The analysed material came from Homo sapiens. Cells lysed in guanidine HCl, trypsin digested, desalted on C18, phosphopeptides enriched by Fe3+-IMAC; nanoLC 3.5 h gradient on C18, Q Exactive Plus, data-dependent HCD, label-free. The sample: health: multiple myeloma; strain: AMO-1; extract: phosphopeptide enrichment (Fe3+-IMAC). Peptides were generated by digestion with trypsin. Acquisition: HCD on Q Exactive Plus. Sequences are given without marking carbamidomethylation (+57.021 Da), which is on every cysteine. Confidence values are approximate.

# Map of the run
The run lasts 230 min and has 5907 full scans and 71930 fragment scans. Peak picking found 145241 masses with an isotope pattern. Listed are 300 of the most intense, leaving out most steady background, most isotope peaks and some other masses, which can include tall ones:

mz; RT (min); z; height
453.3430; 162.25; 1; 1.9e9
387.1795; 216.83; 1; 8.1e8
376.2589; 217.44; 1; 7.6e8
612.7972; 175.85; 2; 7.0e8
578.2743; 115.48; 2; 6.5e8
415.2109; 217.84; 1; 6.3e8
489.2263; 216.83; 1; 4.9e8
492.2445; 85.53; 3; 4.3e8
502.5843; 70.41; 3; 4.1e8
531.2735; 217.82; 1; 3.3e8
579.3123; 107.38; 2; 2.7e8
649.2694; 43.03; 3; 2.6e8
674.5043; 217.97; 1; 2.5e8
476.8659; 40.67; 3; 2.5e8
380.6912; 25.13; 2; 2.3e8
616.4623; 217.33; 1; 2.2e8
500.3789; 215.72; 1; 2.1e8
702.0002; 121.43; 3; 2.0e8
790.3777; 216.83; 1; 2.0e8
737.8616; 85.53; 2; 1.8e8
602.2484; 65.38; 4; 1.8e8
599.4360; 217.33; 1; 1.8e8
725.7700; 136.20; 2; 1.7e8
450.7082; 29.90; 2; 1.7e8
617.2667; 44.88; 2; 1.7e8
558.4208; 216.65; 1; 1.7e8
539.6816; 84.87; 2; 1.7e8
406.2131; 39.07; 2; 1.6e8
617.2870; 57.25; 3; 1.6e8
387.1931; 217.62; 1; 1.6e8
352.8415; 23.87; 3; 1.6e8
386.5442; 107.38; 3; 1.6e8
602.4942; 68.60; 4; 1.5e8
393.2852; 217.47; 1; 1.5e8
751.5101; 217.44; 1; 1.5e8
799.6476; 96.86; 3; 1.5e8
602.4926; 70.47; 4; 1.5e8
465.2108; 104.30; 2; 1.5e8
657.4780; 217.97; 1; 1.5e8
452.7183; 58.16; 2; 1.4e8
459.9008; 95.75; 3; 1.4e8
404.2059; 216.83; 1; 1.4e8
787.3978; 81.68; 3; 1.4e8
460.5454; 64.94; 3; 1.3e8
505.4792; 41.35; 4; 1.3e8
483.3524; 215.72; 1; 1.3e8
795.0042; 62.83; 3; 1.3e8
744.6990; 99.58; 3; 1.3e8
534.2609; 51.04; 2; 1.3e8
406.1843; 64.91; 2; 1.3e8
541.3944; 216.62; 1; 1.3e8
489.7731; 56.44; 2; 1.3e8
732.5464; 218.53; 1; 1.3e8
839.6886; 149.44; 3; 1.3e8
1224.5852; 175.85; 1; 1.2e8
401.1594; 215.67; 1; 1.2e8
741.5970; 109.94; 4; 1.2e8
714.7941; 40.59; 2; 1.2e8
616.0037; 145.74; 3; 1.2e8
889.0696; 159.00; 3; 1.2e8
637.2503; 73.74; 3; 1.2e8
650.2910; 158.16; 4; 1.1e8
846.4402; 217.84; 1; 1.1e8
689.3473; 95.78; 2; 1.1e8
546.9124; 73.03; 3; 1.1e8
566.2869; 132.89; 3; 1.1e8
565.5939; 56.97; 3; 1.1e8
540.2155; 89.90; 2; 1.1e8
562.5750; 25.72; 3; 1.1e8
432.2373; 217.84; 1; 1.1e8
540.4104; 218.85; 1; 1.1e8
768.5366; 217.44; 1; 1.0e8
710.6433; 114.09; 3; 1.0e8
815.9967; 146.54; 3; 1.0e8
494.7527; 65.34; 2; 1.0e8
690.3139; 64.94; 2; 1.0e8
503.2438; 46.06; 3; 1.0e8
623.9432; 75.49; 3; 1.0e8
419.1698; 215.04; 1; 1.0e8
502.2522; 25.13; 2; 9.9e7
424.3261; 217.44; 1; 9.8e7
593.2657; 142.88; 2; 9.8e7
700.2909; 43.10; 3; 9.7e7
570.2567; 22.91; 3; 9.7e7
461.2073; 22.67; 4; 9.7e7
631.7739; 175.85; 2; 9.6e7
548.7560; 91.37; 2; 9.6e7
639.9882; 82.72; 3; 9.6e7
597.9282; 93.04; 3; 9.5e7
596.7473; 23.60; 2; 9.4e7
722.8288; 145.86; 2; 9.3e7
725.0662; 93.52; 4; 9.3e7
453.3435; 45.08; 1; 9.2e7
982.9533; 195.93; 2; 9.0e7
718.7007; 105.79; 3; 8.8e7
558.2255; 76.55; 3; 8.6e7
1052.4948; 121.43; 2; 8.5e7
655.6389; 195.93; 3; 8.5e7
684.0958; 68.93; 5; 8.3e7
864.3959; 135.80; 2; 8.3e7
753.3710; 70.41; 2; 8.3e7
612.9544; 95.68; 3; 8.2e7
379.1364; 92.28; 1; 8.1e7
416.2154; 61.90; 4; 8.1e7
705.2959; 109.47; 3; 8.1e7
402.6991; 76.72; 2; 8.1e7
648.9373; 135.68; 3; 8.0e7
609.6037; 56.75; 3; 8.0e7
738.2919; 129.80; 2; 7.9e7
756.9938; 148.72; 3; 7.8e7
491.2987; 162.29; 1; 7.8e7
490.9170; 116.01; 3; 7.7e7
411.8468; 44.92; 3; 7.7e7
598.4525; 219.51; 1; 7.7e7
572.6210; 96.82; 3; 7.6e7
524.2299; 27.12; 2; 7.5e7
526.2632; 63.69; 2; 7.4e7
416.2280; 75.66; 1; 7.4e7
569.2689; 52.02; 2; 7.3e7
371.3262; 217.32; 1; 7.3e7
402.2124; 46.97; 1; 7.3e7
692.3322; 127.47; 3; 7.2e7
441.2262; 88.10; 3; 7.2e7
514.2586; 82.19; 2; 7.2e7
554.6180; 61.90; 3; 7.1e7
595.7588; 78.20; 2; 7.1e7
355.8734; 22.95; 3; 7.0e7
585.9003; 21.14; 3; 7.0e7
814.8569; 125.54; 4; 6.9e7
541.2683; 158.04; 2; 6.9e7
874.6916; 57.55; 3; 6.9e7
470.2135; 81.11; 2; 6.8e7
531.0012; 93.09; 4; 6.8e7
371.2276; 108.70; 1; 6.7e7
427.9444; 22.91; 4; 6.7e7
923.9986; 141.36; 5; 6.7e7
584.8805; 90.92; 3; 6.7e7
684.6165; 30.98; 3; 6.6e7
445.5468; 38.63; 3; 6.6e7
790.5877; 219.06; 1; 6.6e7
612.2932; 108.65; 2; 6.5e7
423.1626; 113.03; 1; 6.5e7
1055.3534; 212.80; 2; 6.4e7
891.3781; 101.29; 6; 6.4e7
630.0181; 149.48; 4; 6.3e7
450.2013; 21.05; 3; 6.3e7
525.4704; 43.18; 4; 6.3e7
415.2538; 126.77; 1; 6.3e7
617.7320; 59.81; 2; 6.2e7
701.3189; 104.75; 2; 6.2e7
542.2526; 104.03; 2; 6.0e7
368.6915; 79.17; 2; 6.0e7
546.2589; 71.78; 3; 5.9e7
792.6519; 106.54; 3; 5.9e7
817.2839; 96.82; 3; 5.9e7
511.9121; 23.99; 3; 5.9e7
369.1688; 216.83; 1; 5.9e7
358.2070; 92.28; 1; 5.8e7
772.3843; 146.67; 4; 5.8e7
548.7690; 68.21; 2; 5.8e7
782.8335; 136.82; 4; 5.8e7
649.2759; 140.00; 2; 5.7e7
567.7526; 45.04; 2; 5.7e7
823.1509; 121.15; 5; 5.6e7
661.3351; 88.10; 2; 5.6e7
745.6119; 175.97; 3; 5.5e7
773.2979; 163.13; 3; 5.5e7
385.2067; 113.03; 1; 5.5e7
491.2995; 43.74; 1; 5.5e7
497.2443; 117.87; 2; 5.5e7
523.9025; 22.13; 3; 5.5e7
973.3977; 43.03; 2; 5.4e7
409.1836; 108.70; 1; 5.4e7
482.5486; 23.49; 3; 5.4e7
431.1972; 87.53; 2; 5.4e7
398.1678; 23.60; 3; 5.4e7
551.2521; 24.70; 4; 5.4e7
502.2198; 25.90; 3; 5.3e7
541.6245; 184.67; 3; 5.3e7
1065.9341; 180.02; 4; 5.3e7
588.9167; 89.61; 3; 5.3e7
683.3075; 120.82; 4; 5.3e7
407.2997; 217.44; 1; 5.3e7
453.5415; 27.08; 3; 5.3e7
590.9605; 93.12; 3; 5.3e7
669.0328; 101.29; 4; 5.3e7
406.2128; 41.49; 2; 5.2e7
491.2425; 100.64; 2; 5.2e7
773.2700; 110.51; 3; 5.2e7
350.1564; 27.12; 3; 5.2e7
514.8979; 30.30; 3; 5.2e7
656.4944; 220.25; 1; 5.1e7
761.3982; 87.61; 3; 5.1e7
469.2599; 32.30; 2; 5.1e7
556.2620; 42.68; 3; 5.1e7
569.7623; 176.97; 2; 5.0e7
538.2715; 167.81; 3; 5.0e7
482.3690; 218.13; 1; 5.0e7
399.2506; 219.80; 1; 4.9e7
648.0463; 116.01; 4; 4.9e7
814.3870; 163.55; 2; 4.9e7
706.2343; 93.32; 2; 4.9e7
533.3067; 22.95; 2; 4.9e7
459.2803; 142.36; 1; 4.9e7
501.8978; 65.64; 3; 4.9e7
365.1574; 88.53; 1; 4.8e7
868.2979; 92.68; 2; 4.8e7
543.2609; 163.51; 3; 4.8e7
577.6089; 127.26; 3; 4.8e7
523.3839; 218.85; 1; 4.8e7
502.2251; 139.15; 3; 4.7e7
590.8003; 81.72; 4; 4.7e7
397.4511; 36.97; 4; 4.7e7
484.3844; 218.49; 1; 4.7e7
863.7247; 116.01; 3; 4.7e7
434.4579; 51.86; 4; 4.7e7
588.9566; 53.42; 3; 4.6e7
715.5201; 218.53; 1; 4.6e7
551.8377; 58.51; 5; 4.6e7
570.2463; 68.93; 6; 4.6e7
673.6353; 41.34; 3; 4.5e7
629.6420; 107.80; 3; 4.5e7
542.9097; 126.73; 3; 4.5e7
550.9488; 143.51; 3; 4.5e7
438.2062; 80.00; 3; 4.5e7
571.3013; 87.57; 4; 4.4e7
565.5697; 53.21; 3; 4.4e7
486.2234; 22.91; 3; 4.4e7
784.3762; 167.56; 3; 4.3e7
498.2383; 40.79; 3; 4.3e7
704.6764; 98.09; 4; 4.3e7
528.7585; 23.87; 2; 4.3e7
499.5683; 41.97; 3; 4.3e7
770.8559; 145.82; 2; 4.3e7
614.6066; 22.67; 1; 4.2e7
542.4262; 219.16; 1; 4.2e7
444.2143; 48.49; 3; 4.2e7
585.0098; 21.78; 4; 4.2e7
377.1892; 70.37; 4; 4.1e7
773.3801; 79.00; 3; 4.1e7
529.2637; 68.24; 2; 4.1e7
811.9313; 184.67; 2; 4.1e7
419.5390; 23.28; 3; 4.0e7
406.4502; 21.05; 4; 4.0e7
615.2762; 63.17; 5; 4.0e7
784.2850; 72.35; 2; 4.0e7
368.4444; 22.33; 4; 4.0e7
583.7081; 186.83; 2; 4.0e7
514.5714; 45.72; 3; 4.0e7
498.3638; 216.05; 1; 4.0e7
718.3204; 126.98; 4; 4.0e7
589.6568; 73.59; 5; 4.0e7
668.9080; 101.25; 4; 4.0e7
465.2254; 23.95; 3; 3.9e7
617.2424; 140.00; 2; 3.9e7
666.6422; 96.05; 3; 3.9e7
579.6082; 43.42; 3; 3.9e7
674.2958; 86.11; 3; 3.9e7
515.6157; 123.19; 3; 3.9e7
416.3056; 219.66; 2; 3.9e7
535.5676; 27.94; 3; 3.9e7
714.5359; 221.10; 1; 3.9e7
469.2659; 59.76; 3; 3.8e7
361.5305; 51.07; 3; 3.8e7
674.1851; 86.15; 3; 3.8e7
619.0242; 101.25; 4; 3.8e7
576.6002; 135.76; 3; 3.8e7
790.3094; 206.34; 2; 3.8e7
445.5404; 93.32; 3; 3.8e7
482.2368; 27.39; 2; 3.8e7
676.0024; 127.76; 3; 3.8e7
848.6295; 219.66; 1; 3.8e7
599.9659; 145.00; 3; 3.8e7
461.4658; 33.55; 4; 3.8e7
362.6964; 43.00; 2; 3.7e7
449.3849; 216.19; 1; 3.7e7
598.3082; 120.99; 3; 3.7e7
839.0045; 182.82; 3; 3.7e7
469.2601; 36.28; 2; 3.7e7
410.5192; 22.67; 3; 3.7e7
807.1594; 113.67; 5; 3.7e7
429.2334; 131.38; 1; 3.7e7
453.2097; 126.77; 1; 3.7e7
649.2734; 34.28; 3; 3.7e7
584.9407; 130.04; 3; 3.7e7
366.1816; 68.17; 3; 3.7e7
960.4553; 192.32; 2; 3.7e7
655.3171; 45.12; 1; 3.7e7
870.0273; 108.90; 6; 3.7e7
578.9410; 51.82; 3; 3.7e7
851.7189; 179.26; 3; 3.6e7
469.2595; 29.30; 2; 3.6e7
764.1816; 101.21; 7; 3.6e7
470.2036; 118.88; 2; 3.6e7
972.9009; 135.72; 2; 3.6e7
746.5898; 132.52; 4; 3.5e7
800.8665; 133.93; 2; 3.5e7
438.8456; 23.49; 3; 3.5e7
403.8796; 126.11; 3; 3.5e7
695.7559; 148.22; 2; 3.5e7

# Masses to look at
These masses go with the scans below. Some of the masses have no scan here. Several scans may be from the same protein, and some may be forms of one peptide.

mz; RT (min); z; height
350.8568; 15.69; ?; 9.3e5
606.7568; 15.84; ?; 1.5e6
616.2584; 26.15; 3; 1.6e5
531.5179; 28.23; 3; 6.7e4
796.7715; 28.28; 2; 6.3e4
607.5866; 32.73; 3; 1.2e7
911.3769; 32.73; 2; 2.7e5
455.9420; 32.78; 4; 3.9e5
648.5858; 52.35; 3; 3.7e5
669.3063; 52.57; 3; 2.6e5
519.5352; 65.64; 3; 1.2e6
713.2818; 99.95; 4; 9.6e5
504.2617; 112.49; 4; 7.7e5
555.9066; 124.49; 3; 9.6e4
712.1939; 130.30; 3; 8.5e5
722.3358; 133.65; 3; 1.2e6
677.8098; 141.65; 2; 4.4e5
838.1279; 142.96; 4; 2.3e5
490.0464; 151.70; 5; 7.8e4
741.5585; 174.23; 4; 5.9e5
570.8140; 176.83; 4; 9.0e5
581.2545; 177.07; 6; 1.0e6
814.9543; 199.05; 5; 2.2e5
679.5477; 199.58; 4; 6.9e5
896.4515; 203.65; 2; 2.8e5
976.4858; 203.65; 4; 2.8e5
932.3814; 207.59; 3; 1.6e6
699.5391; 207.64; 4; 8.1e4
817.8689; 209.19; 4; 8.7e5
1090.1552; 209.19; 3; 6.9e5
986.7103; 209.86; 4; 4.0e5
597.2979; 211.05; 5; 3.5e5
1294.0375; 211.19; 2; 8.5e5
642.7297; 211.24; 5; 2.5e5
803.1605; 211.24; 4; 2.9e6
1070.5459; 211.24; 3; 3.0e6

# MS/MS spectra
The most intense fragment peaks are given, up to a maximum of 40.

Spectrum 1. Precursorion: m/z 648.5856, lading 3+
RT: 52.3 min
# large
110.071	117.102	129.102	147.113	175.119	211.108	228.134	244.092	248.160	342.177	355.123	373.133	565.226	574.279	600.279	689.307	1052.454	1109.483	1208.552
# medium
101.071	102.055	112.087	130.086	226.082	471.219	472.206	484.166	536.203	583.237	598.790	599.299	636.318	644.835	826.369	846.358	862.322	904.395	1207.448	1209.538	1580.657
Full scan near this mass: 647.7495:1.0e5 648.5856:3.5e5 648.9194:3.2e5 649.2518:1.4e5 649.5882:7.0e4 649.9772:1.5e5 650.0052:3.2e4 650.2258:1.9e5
Matched peaks: none
First choice: unidentified

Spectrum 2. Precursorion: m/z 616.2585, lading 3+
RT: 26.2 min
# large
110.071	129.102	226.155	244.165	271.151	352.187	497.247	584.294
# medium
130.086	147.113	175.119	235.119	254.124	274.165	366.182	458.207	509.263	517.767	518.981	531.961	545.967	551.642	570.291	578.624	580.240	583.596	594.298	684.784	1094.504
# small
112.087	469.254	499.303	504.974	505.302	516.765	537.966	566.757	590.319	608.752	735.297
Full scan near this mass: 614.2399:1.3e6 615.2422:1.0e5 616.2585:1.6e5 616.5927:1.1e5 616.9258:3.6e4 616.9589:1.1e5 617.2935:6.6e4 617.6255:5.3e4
Matched peaks:
- y1, 147.11
- y2, 244.17
- y6, 590.32
- b2, 271.15
- b4, 497.25
- b5, 594.30
- b6^2, 366.18
- y1-18, 129.10
- y1-17, 130.09
- y2-18, 226.16
- b2-17, 254.12
- b8-98^2, 458.21
- b10-98^2, 580.24
- b11-98^2, 608.75
- a4, 469.25
- p-98^3, 583.60
- internal-PH, 235.12
- immonium H, 110.07
- immonium R-17, 112.09
First choice: NRPEPHS[Phospho]DEN[Deamidated]GSTTPK [fairly confident, 90%]
Source protein: CCAAT/enhancer-binding protein zeta (CEBPZ, Q03701)

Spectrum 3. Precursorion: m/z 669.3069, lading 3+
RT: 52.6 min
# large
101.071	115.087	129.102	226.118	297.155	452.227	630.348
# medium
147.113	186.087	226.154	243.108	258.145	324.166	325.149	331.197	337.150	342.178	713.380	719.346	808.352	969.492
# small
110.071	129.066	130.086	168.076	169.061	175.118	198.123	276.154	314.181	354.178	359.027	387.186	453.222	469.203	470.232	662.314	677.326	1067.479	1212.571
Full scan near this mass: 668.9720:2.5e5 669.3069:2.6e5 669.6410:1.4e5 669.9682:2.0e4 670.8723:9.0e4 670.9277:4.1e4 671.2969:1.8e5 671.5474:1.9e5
Matched peaks:
- y1, 147.11
- y2, 276.15
- y5, 630.35
- y9, 1067.48
- b2, 186.09
- b3, 243.11
- b4, 342.18
- b5, 470.23
- y1-18, 129.10
- y1-17, 130.09
- y2-18, 258.15
- y3-18, 387.19
- y6-98, 713.38
- y9-98, 969.49
- y12-98, 1212.57
- y14-98^2, 719.35
- b2-18, 168.08
- b2-17, 169.06
- b4-18, 324.17
- b4-17, 325.15
- b5-18, 452.23
- b7-18, 677.33
- a1, 101.07
- a4, 314.18
- internal-AG, 129.07
- internal-QP-28, 198.12
- internal-QP, 226.12
- internal-PK, 226.15
- internal-PQA, 297.16
- internal-QPQ, 354.18
- internal-PQAGD, 469.20
First choice: QGGVQPQAGDGAQT[Phospho]PKEEK as its M+1 isotope [confident, 99%]
Source protein: E3 ubiquitin-protein ligase TRIM56 (TRIM56, Q9BRZ2)

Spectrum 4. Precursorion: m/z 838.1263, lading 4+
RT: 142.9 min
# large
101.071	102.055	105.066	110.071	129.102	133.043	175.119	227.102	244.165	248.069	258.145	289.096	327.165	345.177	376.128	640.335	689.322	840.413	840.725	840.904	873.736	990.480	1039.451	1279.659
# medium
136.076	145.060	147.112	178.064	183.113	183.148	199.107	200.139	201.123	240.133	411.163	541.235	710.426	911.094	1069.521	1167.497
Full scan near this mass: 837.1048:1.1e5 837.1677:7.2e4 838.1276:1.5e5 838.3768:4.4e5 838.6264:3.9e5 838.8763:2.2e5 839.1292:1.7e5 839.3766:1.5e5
Matched peaks:
- y1, 147.11
- y2, 244.17
- y3, 411.16
- y9, 1167.50
- y11^2, 689.32
- b2, 145.06
- b3, 258.15
- b4, 345.18
- y1-18, 129.10
- y6-98, 710.43
- y9-98, 1069.52
- y11-98, 1279.66
- y11-98^2, 640.34
- y17-98^2, 990.48
- b3-18, 240.13
- b4-18, 327.17
- internal-LS-18, 183.11
- internal-EP-28, 199.11
- internal-LS, 201.12
- internal-EP, 227.10
- internal-SC, 248.07
- internal-CQ, 289.10
- internal-SCQ, 376.13
- immonium Q, 101.07
- immonium E, 102.06
- immonium H, 110.07
- immonium C(cam), 133.04
First choice: SGLSCQVGSATSHPVSCQEPIDEDQRIS[Phospho]PK [fairly confident, 90%]
Source protein: Centrosomal protein of 192 kDa (CEP192, Q8TEP8)

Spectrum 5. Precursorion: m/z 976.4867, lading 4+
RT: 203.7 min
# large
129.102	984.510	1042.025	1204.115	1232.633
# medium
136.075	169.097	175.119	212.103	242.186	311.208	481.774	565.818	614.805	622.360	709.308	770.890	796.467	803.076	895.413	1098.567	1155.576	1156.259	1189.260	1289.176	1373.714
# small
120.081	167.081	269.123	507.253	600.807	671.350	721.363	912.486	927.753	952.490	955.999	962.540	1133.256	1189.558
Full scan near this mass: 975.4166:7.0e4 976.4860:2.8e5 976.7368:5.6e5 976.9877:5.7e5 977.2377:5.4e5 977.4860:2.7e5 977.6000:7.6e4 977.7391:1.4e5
Matched peaks:
- y1, 175.12
- y12^2, 770.89
- y15^2, 912.49
- y16^2, 956.00
- y17^2, 984.51
- y18^2, 1042.03
- y19^2, 1098.57
- y21^2, 1204.12
- y21^3, 803.08
- y22^2, 1232.63
- y23^2, 1289.18
- b2, 242.19
- b3-98, 311.21
- b7-98, 796.47
- b11-98^2, 614.81
- b12-98^2, 671.35
- internal-PA, 169.10
- internal-PN, 212.10
- internal-GPN, 269.12
- immonium F, 120.08
- immonium Y, 136.08
First choice: LKS[Phospho]ISREPS[Phospho]PALGPNLDGSGLLPRPIFYCSFPTR [leaning, 65%] or LKSIS[Phospho]REPS[Phospho]PALGPNLDGSGLLPRPIFYCSFPTR [doubtful, 20%]
Too few site-determining ions to place the modification firmly.
Source protein: E3 ubiquitin-protein ligase TRIM56 (TRIM56, Q9BRZ2)

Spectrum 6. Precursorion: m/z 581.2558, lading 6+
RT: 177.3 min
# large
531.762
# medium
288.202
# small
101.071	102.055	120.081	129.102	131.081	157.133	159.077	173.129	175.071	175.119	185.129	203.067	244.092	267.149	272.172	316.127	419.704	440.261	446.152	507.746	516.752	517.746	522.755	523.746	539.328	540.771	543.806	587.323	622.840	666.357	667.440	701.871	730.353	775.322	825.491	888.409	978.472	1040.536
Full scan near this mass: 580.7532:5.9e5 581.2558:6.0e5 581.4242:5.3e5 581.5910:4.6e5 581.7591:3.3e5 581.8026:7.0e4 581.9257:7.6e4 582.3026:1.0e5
Matched peaks:
- y1, 175.12
- y2, 272.17
- y4, 440.26
- y5, 539.33
- y8, 825.49
- y11^2, 543.81
- y12^2, 587.32
- y13^2, 622.84
- y14^2, 666.36
- y15^2, 701.87
- b2, 203.07
- b4, 446.15
- a2, 175.07
- immonium Q, 101.07
- immonium E, 102.06
- immonium F, 120.08
First choice: DSQDAS[Phospho]AEQSDHDDEVASLASASGGFGTKVPAPR [doubtful, 30%] or DSQDASAEQSDHDDEVAS[Phospho]LASASGGFGTKVPAPR [doubtful, 30%] or DSQDASAEQS[Phospho]DHDDEVASLASASGGFGTKVPAPR [doubtful, 25%]
Too few site-determining ions to place the modification firmly.
Source protein: Enhancer of mRNA-decapping protein 4 (EDC4, Q6P2E9)

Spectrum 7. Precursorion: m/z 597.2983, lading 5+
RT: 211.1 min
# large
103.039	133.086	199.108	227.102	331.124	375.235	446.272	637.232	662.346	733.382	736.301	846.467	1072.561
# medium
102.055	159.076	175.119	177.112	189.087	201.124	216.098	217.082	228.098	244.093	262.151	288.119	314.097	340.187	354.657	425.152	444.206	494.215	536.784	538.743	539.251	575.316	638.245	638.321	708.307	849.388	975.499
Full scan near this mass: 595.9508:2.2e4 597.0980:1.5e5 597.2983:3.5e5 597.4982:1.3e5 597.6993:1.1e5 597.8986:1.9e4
Matched peaks:
- y1, 175.12
- y2, 262.15
- y3, 375.24
- y4, 446.27
- y5, 575.32
- y6, 662.35
- y7, 733.38
- y8, 846.47
- y10, 1072.56
- y10^2, 536.78
- b3, 425.15
- b5, 637.23
- b6, 736.30
- b7, 849.39
- b5-98, 539.25
- b6-98, 638.32
- b10-18^2, 538.74
- a6, 708.31
- internal-SA, 159.08
- internal-ST, 189.09
- internal-PE-28, 199.11
- internal-IS, 201.12
- internal-SQ, 216.10
- internal-SE, 217.08
- internal-PE, 227.10
- internal-QD, 244.09
- internal-ASE, 288.12
- internal-SQD, 331.12
- internal-IPE, 340.19
- internal-LSQD, 444.21
- immonium E, 102.06
First choice: TRS[Phospho]PDVISSASTALSQDIPEIASEALSR as its M+1 isotope [fairly confident, 95%]
Source protein: Enhancer of mRNA-decapping protein 4 (EDC4, Q6P2E9)

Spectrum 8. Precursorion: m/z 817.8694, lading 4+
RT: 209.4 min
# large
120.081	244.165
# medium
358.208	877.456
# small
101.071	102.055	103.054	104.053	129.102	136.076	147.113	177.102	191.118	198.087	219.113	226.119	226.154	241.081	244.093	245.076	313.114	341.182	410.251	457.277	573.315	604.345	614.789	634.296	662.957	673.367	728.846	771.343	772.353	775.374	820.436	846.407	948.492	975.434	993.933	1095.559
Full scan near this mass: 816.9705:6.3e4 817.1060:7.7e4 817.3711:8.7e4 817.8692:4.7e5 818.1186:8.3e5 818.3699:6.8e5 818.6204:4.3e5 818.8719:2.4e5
Matched peaks:
- y1, 147.11
- y2, 244.17
- y3, 358.21
- y4, 457.28
- y5, 604.35
- y6, 771.34
- y8, 975.43
- b10^2, 614.79
- b12^2, 728.85
- b13^2, 772.35
- y1-18, 129.10
- y2-18, 226.15
- y3-17, 341.18
- y6-98, 673.37
- y7-98, 820.44
- y8-98, 877.46
- y9-98, 948.49
- y10-98, 1095.56
- b4-98, 410.25
- b5-98, 573.32
- b7-98, 775.37
- b15-98^2, 846.41
- b17-18^2, 993.93
- internal-AF-28, 191.12
- internal-AF, 219.11
- internal-DQ, 244.09
- immonium Q, 101.07
- immonium M, 104.05
- immonium F, 120.08
- immonium Y, 136.08
First choice: ARLS[Phospho]YSDKNLIDSMDQSAFAGFS[Phospho]FVNPK [fairly confident, 90%] or ARLSYS[Phospho]DKNLIDSMDQSAFAGFS[Phospho]FVNPK [doubtful, 5%]
Too few site-determining ions to place the modification firmly.
Source protein: Protein kinase C delta type (PRKCD, Q05655)

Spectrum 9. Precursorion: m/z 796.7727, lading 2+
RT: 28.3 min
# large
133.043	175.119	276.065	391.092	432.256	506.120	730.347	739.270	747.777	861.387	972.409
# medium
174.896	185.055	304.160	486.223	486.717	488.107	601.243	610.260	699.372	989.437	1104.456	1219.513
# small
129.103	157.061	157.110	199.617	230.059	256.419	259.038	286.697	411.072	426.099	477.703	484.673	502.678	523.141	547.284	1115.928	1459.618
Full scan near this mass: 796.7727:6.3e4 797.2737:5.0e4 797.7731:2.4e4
Matched peaks:
- y1, 175.12
- y2, 304.16
- y3, 432.26
- y4, 547.28
- b2, 276.07
- b3, 391.09
- b4, 506.12
- y1-18, 157.11
- y6-98, 730.35
- y7-98, 861.39
- b4-18, 488.11
- a1, 133.04
- p-98^2, 747.78
First choice: CDDDQMS[Phospho]NDKER [confident, 99%]
Source protein: Aryl hydrocarbon receptor nuclear translocator (ARNT, P27540)

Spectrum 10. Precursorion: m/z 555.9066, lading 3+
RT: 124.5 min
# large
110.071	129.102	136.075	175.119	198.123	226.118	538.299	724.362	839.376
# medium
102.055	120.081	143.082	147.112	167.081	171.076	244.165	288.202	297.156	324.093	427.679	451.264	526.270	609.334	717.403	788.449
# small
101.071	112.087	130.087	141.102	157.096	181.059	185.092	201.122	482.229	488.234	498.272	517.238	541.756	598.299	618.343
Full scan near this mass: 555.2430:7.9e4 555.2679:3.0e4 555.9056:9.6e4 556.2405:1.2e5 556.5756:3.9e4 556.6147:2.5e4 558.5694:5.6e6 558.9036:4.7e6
Matched peaks:
- y1, 175.12
- y2, 288.20
- y3, 451.26
- y4, 538.30
- y5, 609.33
- y6, 724.36
- y7, 839.38
- y9^2, 541.76
- y10^2, 598.30
- b2-98, 171.08
- immonium R-17, 112.09
- immonium Y, 136.08
First choice: S[Phospho]TSDLDKDDASYLR [tentative, 45%] or ST[Phospho]SDLDKDDASYLR [tentative, 40%] or STS[Phospho]DLDKDDASYLR [doubtful, 15%]
Too few site-determining ions to place the modification firmly.
Source protein: Centrosomal protein of 192 kDa (CEP192, Q8TEP8)

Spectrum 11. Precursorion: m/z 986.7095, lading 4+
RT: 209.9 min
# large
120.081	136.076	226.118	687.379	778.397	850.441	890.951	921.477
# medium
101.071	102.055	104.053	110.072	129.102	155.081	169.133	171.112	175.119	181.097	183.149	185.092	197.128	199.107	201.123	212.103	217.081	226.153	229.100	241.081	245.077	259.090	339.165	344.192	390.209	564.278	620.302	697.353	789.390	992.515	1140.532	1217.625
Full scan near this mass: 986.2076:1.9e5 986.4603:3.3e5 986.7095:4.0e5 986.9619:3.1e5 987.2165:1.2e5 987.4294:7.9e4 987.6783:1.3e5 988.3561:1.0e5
Matched peaks:
- y1, 175.12
- y3, 390.21
- y6, 687.38
- y6^2, 344.19
- y7, 850.44
- y8, 921.48
- y9, 992.52
- y12, 1217.63
- b6, 620.30
- b11, 1140.53
- y16-98^2, 778.40
- y19-98^2, 890.95
- internal-PG, 155.08
- internal-TP-28, 171.11
- internal-TP-18, 181.10
- internal-PS, 185.09
- internal-TP, 199.11
- internal-SL, 201.12
- internal-PGA, 226.12
- immonium Q, 101.07
- immonium M, 104.05
- immonium F, 120.08
- immonium Y, 136.08
First choice: TSQFGVGSFQTPSSFSSMSLPGAPTAS[Phospho]PGAAAYPSLTNR as its M+2 isotope [leaning, 80%] or TSQFGVGSFQTPSSFSSMSLPGAPT[Phospho]ASPGAAAYPSLTNR as its M+2 isotope [doubtful, 10%]
Too few site-determining ions to place the modification firmly.
Source protein: Aryl hydrocarbon receptor nuclear translocator (ARNT, P27540)

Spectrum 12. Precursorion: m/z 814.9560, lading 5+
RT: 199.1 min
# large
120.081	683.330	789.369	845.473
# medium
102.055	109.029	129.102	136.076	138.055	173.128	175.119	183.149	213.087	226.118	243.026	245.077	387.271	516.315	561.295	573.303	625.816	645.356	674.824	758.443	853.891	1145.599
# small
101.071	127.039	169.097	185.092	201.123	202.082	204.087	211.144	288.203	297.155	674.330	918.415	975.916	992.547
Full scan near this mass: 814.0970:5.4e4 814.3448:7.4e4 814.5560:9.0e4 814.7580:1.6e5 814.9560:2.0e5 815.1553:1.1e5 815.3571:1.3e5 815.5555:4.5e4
Matched peaks:
- y1, 175.12
- y2, 288.20
- y3, 387.27
- y4, 516.32
- y5, 645.36
- y6, 758.44
- y7, 845.47
- y8, 992.55
- b9^2, 561.30
- b10^2, 625.82
- b11^2, 683.33
- b13^2, 789.37
- b14^2, 853.89
- b15^2, 918.42
- y10-18, 1145.60
- y10-18^2, 573.30
- b11-18^2, 674.33
- internal-SL-28, 173.13
- internal-DP-28, 185.09
- internal-SL, 201.12
- internal-DP, 213.09
- internal-ED, 245.08
- immonium E, 102.06
- immonium F, 120.08
First choice: RPWRPEEAVEDPDEEDEDNTS[Phospho]EAENGFSLEEVLR as its M+2 isotope [tentative, 50%] or RPWRPEEAVEDPDEEDEDNT[Phospho]SEAENGFSLEEVLR as its M+2 isotope [doubtful, 30%]
Too few site-determining ions to place the modification firmly.
Source protein: CCAAT/enhancer-binding protein zeta (CEBPZ, Q03701), if the peptide is right

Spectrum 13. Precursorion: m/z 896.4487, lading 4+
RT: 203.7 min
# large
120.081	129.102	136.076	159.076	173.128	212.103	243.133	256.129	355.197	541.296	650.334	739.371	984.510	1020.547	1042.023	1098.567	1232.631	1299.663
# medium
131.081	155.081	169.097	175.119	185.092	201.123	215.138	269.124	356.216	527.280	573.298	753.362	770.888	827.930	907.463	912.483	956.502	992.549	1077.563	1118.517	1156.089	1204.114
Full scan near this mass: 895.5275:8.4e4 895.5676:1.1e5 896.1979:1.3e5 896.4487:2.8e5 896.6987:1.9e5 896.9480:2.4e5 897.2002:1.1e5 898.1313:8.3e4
Matched peaks:
- y1, 175.12
- y12^2, 770.89
- y15^2, 912.48
- y17^2, 984.51
- y18^2, 1042.02
- y19^2, 1098.57
- y21^2, 1204.11
- y22^2, 1232.63
- b2, 201.12
- b5, 573.30
- b10, 1118.52
- b7-98, 739.37
- b9-98, 907.46
- b10-98, 1020.55
- b11-98, 1077.56
- a2, 173.13
- internal-GP, 155.08
- internal-PA, 169.10
- internal-PN, 212.10
- internal-GPN, 269.12
- immonium F, 120.08
- immonium Y, 136.08
First choice: SISREPS[Phospho]PALGPNLDGSGLLPRPIFYCSFPTR as its M+1 isotope [fairly confident, 90%]
Source protein: E3 ubiquitin-protein ligase TRIM56 (TRIM56, Q9BRZ2)

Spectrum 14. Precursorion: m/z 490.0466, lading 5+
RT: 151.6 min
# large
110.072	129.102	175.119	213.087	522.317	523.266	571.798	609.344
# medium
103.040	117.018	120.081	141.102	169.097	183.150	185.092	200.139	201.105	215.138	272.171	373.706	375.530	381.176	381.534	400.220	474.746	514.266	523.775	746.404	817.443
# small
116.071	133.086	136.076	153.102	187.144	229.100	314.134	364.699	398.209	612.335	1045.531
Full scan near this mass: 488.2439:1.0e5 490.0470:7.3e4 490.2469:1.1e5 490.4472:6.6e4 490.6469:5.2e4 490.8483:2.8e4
Matched peaks:
- y1, 175.12
- y4, 522.32
- y5, 609.34
- y6, 746.40
- y6^2, 373.71
- y7, 817.44
- y8^2, 474.75
- y9, 1045.53
- y9^2, 523.27
- y10^2, 571.80
- y10^3, 381.53
- b2, 200.14
- y6-18^2, 364.70
- y7-18^2, 400.22
- y9-18^2, 514.27
- b6-18, 612.34
- internal-PA-28, 141.10
- internal-PA, 169.10
- internal-SP, 185.09
- internal-LT-28, 187.14
- internal-PM-28, 201.11
- internal-PD, 213.09
- internal-LT, 215.14
- internal-PM, 229.10
- internal-PDPA, 381.18
- immonium H, 110.07
First choice: AKSELTLT[Phospho]PDPAPPMAHSPLHR [tentative, 45%] or AKS[Phospho]ELTLTPDPAPPMAHSPLHR [doubtful, 25%] or AKSELT[Phospho]LTPDPAPPMAHSPLHR [doubtful, 15%]
Too few site-determining ions to place the modification firmly.
Source protein: Sphingosine kinase 2 (SPHK2, Q9NRA0)

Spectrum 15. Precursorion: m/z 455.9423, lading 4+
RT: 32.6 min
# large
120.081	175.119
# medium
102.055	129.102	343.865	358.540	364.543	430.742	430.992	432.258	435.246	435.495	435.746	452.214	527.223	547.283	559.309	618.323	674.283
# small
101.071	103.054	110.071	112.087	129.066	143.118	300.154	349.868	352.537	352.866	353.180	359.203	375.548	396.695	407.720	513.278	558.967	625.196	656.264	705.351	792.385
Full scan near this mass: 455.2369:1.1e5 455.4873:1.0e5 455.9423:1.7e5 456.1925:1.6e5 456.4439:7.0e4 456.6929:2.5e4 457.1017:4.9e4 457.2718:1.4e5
Matched peaks:
- y1, 175.12
- y3, 432.26
- y4, 547.28
- y5, 618.32
- y6, 705.35
- y6^2, 353.18
- y7, 792.39
- y7^2, 396.70
- y8-17^2, 452.21
- b6-98, 674.28
- immonium Q, 101.07
- immonium E, 102.06
- immonium R-17, 112.09
- immonium F, 120.08
First choice: FARS[Phospho]DDEQSSADKER [confident, 99%]
Source protein: Aryl hydrocarbon receptor nuclear translocator (ARNT, P27540)

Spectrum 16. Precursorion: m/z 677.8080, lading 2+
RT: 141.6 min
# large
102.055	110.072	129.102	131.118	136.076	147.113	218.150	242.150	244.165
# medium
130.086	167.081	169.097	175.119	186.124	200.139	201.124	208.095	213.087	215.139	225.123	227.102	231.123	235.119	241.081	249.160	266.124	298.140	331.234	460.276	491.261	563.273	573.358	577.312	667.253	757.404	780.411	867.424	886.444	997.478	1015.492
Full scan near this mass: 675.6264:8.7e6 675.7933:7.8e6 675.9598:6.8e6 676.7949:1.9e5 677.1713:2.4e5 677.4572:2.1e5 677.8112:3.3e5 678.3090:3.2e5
Matched peaks:
- y1, 147.11
- y2, 218.15
- y3, 331.23
- y4, 460.28
- y5, 573.36
- b2, 242.15
- y1-18, 129.10
- y1-17, 130.09
- y2-18, 200.14
- y2-17, 201.12
- y7-98, 757.40
- y8-98, 886.44
- y9-98, 1015.49
- b2-17, 225.12
- immonium E, 102.06
First choice: LQEES[Phospho]DLELAK [confident, 99%]
Source protein: Eukaryotic translation initiation factor 3 subunit J (EIF3J, O75822)

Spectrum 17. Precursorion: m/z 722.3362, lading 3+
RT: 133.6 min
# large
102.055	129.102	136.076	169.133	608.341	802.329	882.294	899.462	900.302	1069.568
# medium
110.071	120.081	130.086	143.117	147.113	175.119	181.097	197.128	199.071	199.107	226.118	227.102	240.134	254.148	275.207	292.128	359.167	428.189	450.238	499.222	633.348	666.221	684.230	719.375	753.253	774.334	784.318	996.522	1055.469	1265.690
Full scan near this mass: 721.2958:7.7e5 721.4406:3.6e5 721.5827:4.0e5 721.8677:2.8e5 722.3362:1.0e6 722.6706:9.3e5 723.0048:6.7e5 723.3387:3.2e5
Matched peaks:
- y1, 147.11
- y2, 275.21
- y5, 608.34
- y7, 899.46
- y7^2, 450.24
- y9, 1069.57
- y11, 1265.69
- y11^2, 633.35
- b3, 359.17
- b6, 684.23
- b8, 900.30
- y1-18, 129.10
- y1-17, 130.09
- y6-17, 719.38
- b4-98, 428.19
- b5-98, 499.22
- b6-18, 666.22
- b7-18, 753.25
- b8-98, 802.33
- b8-18, 882.29
- b11-98, 1055.47
- internal-PV-28, 169.13
- internal-PV, 197.13
- internal-EP-28, 199.11
- internal-EP, 227.10
- internal-PVG, 254.15
- internal-YQ, 292.13
- immonium E, 102.06
- immonium F, 120.08
- immonium Y, 136.08
First choice: RSDS[Phospho]ASSEPVGIYQGFEKK [fairly confident, 95%]
Source protein: Protein kinase C delta type (PRKCD, Q05655)

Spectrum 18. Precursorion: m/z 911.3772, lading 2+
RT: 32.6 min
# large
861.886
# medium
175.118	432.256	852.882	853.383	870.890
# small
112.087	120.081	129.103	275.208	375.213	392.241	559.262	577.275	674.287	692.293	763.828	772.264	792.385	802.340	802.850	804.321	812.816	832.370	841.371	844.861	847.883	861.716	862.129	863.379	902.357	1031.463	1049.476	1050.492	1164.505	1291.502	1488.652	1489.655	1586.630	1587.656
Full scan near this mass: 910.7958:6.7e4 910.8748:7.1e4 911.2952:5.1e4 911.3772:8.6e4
Matched peaks:
- y1, 175.12
- y3, 432.26
- y7, 792.39
- y9, 1049.48
- y10, 1164.51
- b3, 375.21
- b6, 772.26
- y9-18, 1031.46
- b5-98, 559.26
- b6-98, 674.29
- b12-98, 1291.50
- p-98^2, 861.89
- p-17^2, 902.36
- immonium R-17, 112.09
- immonium F, 120.08
First choice: FARS[Phospho]DDEQSSADKER as its M+1 isotope [fairly confident, 90%]
Source protein: Aryl hydrocarbon receptor nuclear translocator (ARNT, P27540)

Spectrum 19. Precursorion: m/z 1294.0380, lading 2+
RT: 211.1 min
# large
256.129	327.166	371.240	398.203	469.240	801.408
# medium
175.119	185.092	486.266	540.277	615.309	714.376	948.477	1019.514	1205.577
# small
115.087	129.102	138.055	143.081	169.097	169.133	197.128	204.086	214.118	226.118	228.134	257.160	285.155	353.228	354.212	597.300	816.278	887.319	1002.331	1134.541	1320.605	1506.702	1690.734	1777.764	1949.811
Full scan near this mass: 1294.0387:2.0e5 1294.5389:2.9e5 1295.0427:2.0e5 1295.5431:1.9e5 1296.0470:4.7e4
Matched peaks:
- y1, 175.12
- y3, 371.24
- y4, 486.27
- y5, 615.31
- y6, 714.38
- y7, 801.41
- y8, 948.48
- y9, 1019.51
- y10, 1134.54
- y11, 1205.58
- y12, 1320.61
- b2, 185.09
- b3, 256.13
- b4, 327.17
- b5, 398.20
- b6, 469.24
- b7, 540.28
- b8, 597.30
- y2-17, 257.16
- y3-18, 353.23
- y3-17, 354.21
- y15-98, 1690.73
- y16-98, 1777.76
- y18-98, 1949.81
- a3, 228.13
- internal-AA-28, 115.09
- internal-AA, 143.08
- internal-PV-28, 169.13
- internal-PV, 197.13
- internal-AAA, 214.12
- internal-AAAA, 285.16
First choice: [Acetyl]-AAAAAAAGDSDS[Phospho]WDADAFSVEDPVR [leaning, 70%] or [Acetyl]-AAAAAAAGDS[Phospho]DSWDADAFSVEDPVR [doubtful, 25%]
Too few site-determining ions to place the modification firmly.
Source protein: Eukaryotic translation initiation factor 3 subunit J (EIF3J, O75822)

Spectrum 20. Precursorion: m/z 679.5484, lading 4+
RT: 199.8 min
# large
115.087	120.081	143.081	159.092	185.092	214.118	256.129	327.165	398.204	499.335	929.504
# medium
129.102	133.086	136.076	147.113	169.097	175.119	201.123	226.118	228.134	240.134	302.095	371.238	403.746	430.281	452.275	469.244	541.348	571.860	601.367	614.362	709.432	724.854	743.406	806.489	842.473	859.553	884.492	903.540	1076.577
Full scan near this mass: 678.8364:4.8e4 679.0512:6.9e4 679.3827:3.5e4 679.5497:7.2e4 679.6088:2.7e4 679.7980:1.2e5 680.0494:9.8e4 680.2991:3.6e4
Matched peaks:
- y1, 147.11
- y4, 499.34
- y5, 614.36
- y6, 743.41
- y7, 842.47
- y8, 929.50
- y9, 1076.58
- y13^2, 724.85
- b2, 185.09
- b3, 256.13
- b4, 327.17
- b5, 398.20
- b6, 469.24
- y1-18, 129.10
- a3, 228.13
- internal-AA-28, 115.09
- internal-AA, 143.08
- internal-AAA, 214.12
- immonium F, 120.08
- immonium W, 159.09
First choice: [Acetyl]-AAAAAAAGDS[Phospho]DSWDADAFSVEDPVRK [tentative, 55%] or [Acetyl]-AAAAAAAGDSDS[Phospho]WDADAFSVEDPVRK [tentative, 40%]
Too few site-determining ions to place the modification firmly.
Source protein: Eukaryotic translation initiation factor 3 subunit J (EIF3J, O75822)

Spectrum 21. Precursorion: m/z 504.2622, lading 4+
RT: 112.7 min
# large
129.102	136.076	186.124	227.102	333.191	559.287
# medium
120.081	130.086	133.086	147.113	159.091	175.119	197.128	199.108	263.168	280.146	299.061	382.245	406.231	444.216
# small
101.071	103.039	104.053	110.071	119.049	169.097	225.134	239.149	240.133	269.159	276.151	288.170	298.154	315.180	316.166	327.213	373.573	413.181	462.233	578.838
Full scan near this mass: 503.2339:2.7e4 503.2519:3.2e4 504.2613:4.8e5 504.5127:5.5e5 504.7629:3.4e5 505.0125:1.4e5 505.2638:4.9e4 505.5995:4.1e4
Matched peaks:
- y1, 147.11
- y2, 333.19
- y3, 462.23
- y4, 559.29
- y4^2, 280.15
- b2, 186.12
- y1-18, 129.10
- y1-17, 130.09
- y2-18, 315.18
- y2-17, 316.17
- b2-17, 169.10
- b3-18, 269.16
- b4-18, 382.25
- internal-PE-28, 199.11
- internal-PE, 227.10
- internal-PEW, 413.18
- immonium Q, 101.07
- immonium M, 104.05
- immonium Y, 136.08
- immonium W, 159.09
First choice: GKTLVQKKPT[Phospho]MYPEWK [tentative, 40%] or GKT[Phospho]LVQKKPTMYPEWK [tentative, 40%] or GKTLVQKKPTMY[Phospho]PEWK [doubtful, 10%]
Too few site-determining ions to place the modification firmly.
Source protein: Protein kinase C delta type (PRKCD, Q05655)

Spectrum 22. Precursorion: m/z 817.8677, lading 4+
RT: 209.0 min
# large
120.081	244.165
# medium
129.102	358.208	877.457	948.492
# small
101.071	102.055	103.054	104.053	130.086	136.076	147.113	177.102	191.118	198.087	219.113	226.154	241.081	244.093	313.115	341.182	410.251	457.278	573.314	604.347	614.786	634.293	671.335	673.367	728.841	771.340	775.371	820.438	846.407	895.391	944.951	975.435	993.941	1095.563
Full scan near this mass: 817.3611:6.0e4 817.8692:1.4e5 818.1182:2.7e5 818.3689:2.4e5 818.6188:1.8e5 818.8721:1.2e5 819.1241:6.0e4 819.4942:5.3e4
Same precursor as scan 8 and at about the same time. Recurring here: that scan's b12^2, y1, y2, y3, y4, y5, y6 and y8.
Matched peaks:
- y1, 147.11
- y2, 244.17
- y3, 358.21
- y4, 457.28
- y5, 604.35
- y6, 771.34
- y8, 975.44
- b10^2, 614.79
- b11^2, 671.34
- b12^2, 728.84
- b15^2, 895.39
- y1-18, 129.10
- y1-17, 130.09
- y2-18, 226.15
- y3-17, 341.18
- y6-98, 673.37
- y7-98, 820.44
- y8-98, 877.46
- y9-98, 948.49
- y10-98, 1095.56
- b4-98, 410.25
- b5-98, 573.31
- b7-98, 775.37
- b15-98^2, 846.41
- b17-18^2, 993.94
- internal-AF-28, 191.12
- internal-AF, 219.11
- internal-DQ, 244.09
- immonium Q, 101.07
- immonium M, 104.05
- immonium F, 120.08
- immonium Y, 136.08
First choice: ARLS[Phospho]YSDKNLIDSMDQSAFAGFS[Phospho]FVNPK [fairly confident, 90%] or ARLSYS[Phospho]DKNLIDSMDQSAFAGFS[Phospho]FVNPK [doubtful, 10%]
Too few site-determining ions to place the modification firmly.
Source protein: Protein kinase C delta type (PRKCD, Q05655)

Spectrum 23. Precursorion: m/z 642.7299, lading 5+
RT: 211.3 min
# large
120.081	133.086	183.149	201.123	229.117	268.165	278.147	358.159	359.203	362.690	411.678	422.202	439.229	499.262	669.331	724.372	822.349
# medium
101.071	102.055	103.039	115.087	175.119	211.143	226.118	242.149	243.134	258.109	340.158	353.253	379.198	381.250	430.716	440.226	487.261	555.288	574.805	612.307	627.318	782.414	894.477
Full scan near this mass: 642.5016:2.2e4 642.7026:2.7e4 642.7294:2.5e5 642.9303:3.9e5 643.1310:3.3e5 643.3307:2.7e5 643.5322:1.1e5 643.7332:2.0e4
Matched peaks:
- y1, 175.12
- y3, 359.20
- y7, 822.35
- y7^2, 411.68
- b4, 340.16
- b5, 439.23
- y5-98, 499.26
- y6-98, 627.32
- y7-98, 724.37
- y7-98^2, 362.69
- y9-98, 894.48
- b5-17, 422.20
- internal-PLG, 268.17
- internal-EVE, 358.16
- internal-PLGL, 381.25
- immonium Q, 101.07
- immonium E, 102.06
First choice: GPGQVPTATSALSLELQEVEPLGLPQAS[Phospho]PSR [fairly confident, 90%]
Source protein: Enhancer of mRNA-decapping protein 4 (EDC4, Q6P2E9)

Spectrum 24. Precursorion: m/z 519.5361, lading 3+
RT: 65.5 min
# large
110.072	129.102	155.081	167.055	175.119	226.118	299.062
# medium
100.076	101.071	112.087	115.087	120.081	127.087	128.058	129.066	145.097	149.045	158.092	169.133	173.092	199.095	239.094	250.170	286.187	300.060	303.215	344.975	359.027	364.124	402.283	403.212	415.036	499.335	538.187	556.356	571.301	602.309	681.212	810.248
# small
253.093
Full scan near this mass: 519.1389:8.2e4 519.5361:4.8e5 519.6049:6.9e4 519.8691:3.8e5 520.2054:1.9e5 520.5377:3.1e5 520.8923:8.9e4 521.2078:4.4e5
Matched peaks: none
First choice: unidentified

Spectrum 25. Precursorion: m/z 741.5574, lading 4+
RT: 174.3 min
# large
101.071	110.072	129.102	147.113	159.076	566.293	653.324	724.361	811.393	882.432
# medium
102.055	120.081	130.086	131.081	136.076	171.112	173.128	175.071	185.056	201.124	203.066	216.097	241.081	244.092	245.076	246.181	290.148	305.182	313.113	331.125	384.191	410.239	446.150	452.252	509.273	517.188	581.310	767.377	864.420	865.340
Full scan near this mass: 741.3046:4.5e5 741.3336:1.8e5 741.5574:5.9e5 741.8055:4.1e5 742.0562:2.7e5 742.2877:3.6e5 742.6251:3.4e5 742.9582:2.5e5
Matched peaks:
- y1, 147.11
- y3, 305.18
- y4, 452.25
- y5, 509.27
- y6, 566.29
- y7, 653.32
- y8, 724.36
- y9, 811.39
- y10, 882.43
- b2, 203.07
- b3, 331.13
- b4, 446.15
- b5, 517.19
- y1-18, 129.10
- y1-17, 130.09
- y10-18, 864.42
- b2-18, 185.06
- b3-18, 313.11
- a2, 175.07
- internal-AS-28, 131.08
- internal-AS, 159.08
- internal-VA, 171.11
- internal-SL-28, 173.13
- internal-SL, 201.12
- internal-SQ, 216.10
- internal-QD, 244.09
- internal-DE, 245.08
- immonium Q, 101.07
- immonium E, 102.06
- immonium H, 110.07
- immonium F, 120.08
First choice: DSQDASAEQS[Phospho]DHDDEVASLASASGGFGTK as its M+1 isotope [tentative, 40%] or DSQDASAEQSDHDDEVAS[Phospho]LASASGGFGTK as its M+1 isotope [doubtful, 30%] or DSQDAS[Phospho]AEQSDHDDEVASLASASGGFGTK as its M+1 isotope [doubtful, 20%]
Too few site-determining ions to place the modification firmly.
Source protein: Enhancer of mRNA-decapping protein 4 (EDC4, Q6P2E9)

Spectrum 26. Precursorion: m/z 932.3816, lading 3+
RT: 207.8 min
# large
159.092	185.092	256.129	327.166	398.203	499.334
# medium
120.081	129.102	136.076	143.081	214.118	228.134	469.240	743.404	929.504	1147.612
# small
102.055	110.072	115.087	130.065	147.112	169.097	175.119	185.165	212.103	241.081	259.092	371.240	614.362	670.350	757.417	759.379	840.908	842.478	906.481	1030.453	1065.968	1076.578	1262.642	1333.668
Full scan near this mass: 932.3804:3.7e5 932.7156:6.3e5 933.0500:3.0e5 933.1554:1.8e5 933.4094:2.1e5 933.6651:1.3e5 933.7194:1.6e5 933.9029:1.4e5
Matched peaks:
- y1, 147.11
- y4, 499.33
- y5, 614.36
- y6, 743.40
- y7, 842.48
- y8, 929.50
- y9, 1076.58
- y10, 1147.61
- y11, 1262.64
- y12, 1333.67
- b2, 185.09
- b3, 256.13
- b4, 327.17
- b5, 398.20
- b6, 469.24
- y1-18, 129.10
- a3, 228.13
- internal-AA-28, 115.09
- internal-AA, 143.08
- internal-AAA, 214.12
- immonium E, 102.06
- immonium F, 120.08
- immonium W, 159.09
First choice: [Acetyl]-AAAAAAAGDS[Phospho]DS[Phospho]WDADAFSVEDPVRK [confident, 99%]
Source protein: Eukaryotic translation initiation factor 3 subunit J (EIF3J, O75822)

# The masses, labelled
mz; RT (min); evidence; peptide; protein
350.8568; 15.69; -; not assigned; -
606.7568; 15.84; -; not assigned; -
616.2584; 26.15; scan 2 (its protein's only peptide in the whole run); NRPEPHS[Phospho]DEN[Deamidated]GSTTPK; CEBPZ (rests on one peptide)
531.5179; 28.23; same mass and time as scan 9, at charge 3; CDDDQMS[Phospho]NDKER; ARNT
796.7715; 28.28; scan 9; CDDDQMS[Phospho]NDKER; ARNT
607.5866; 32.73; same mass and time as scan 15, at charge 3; FARS[Phospho]DDEQSSADKER; ARNT
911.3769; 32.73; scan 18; FARS[Phospho]DDEQSSADKER as its M+1 isotope; ARNT
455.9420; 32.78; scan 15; FARS[Phospho]DDEQSSADKER; ARNT
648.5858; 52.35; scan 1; not assigned; -
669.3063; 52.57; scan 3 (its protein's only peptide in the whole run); QGGVQPQAGDGAQT[Phospho]PKEEK as its M+1 isotope; TRIM56 (rests on one peptide)
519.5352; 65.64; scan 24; not assigned; -
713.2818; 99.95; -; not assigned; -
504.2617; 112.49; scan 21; GKTLVQKKPT[Phospho]MYPEWK (site uncertain); PRKCD
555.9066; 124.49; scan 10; S[Phospho]TSDLDKDDASYLR (site uncertain); CEP192
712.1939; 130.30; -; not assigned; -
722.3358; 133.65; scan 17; RSDS[Phospho]ASSEPVGIYQGFEKK; PRKCD
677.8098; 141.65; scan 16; LQEES[Phospho]DLELAK; EIF3J
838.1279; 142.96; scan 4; SGLSCQVGSATSHPVSCQEPIDEDQRIS[Phospho]PK; CEP192
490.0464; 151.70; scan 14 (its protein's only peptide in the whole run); AKSELTLT[Phospho]PDPAPPMAHSPLHR (site uncertain); SPHK2 (rests on one peptide)
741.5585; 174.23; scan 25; DSQDASAEQS[Phospho]DHDDEVASLASASGGFGTK as its M+1 isotope (site uncertain); EDC4
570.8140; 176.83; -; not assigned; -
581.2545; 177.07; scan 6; DSQDAS[Phospho]AEQSDHDDEVASLASASGGFGTKVPAPR (site uncertain); EDC4
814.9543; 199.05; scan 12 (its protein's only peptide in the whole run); RPWRPEEAVEDPDEEDEDNTS[Phospho]EAENGFSLEEVLR as its M+2 isotope (uncertain); CEBPZ, if the peptide is right (rests on one peptide)
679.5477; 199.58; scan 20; [Acetyl]-AAAAAAAGDS[Phospho]DSWDADAFSVEDPVRK (site uncertain); EIF3J
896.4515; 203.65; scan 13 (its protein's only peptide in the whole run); SISREPS[Phospho]PALGPNLDGSGLLPRPIFYCSFPTR as its M+1 isotope; TRIM56 (rests on one peptide)
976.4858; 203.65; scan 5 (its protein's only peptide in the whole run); LKS[Phospho]ISREPS[Phospho]PALGPNLDGSGLLPRPIFYCSFPTR (site uncertain); TRIM56 (rests on one peptide)
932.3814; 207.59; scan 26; [Acetyl]-AAAAAAAGDS[Phospho]DS[Phospho]WDADAFSVEDPVRK; EIF3J
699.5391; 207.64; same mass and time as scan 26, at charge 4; [Acetyl]-AAAAAAAGDS[Phospho]DS[Phospho]WDADAFSVEDPVRK; EIF3J
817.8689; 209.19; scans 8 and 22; ARLS[Phospho]YSDKNLIDSMDQSAFAGFS[Phospho]FVNPK (site uncertain); PRKCD
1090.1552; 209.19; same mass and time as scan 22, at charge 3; ARLS[Phospho]YSDKNLIDSMDQSAFAGFS[Phospho]FVNPK (site uncertain); PRKCD
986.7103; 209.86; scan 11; TSQFGVGSFQTPSSFSSMSLPGAPTAS[Phospho]PGAAAYPSLTNR as its M+2 isotope (site uncertain); ARNT
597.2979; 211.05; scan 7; TRS[Phospho]PDVISSASTALSQDIPEIASEALSR as its M+1 isotope; EDC4
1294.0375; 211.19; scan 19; [Acetyl]-AAAAAAAGDSDS[Phospho]WDADAFSVEDPVR (site uncertain); EIF3J
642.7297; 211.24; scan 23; GPGQVPTATSALSLELQEVEPLGLPQAS[Phospho]PSR; EDC4
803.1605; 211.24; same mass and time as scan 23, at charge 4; GPGQVPTATSALSLELQEVEPLGLPQAS[Phospho]PSR; EDC4
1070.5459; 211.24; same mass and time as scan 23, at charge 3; GPGQVPTATSALSLELQEVEPLGLPQAS[Phospho]PSR; EDC4

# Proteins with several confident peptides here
- Scans 3, 5 and 13: 3 peptides of E3 ubiquitin-protein ligase TRIM56 (TRIM56, Q9BRZ2). These scans cover residues 405-423 and 467-500 of its 755 residues.
- Scans 4 and 10: 2 peptides of Centrosomal protein of 192 kDa (CEP192, Q8TEP8). These scans cover residues 565-578 and 1173-1202 of its 2537 residues.
- Scans 6, 7, 23 and 25: 4 peptides of Enhancer of mRNA-decapping protein 4 (EDC4, Q6P2E9). These scans cover residues 696-754 and 870-903 of its 1401 residues.
- Scans 8, 17, 21 and 22: 3 peptides of Protein kinase C delta type (PRKCD, Q05655). These scans cover residues 41-56, 301-319 and 642-669 of its 676 residues.
- Scans 9, 11, 15 and 18: 3 peptides of Aryl hydrocarbon receptor nuclear translocator (ARNT, P27540). These scans cover residues 62-88 and 662-700 of its 789 residues.
- Scans 16, 19, 20 and 26: 3 peptides of Eukaryotic translation initiation factor 3 subunit J (EIF3J, O75822). These scans cover residues 2-27 and 123-133 of its 258 residues.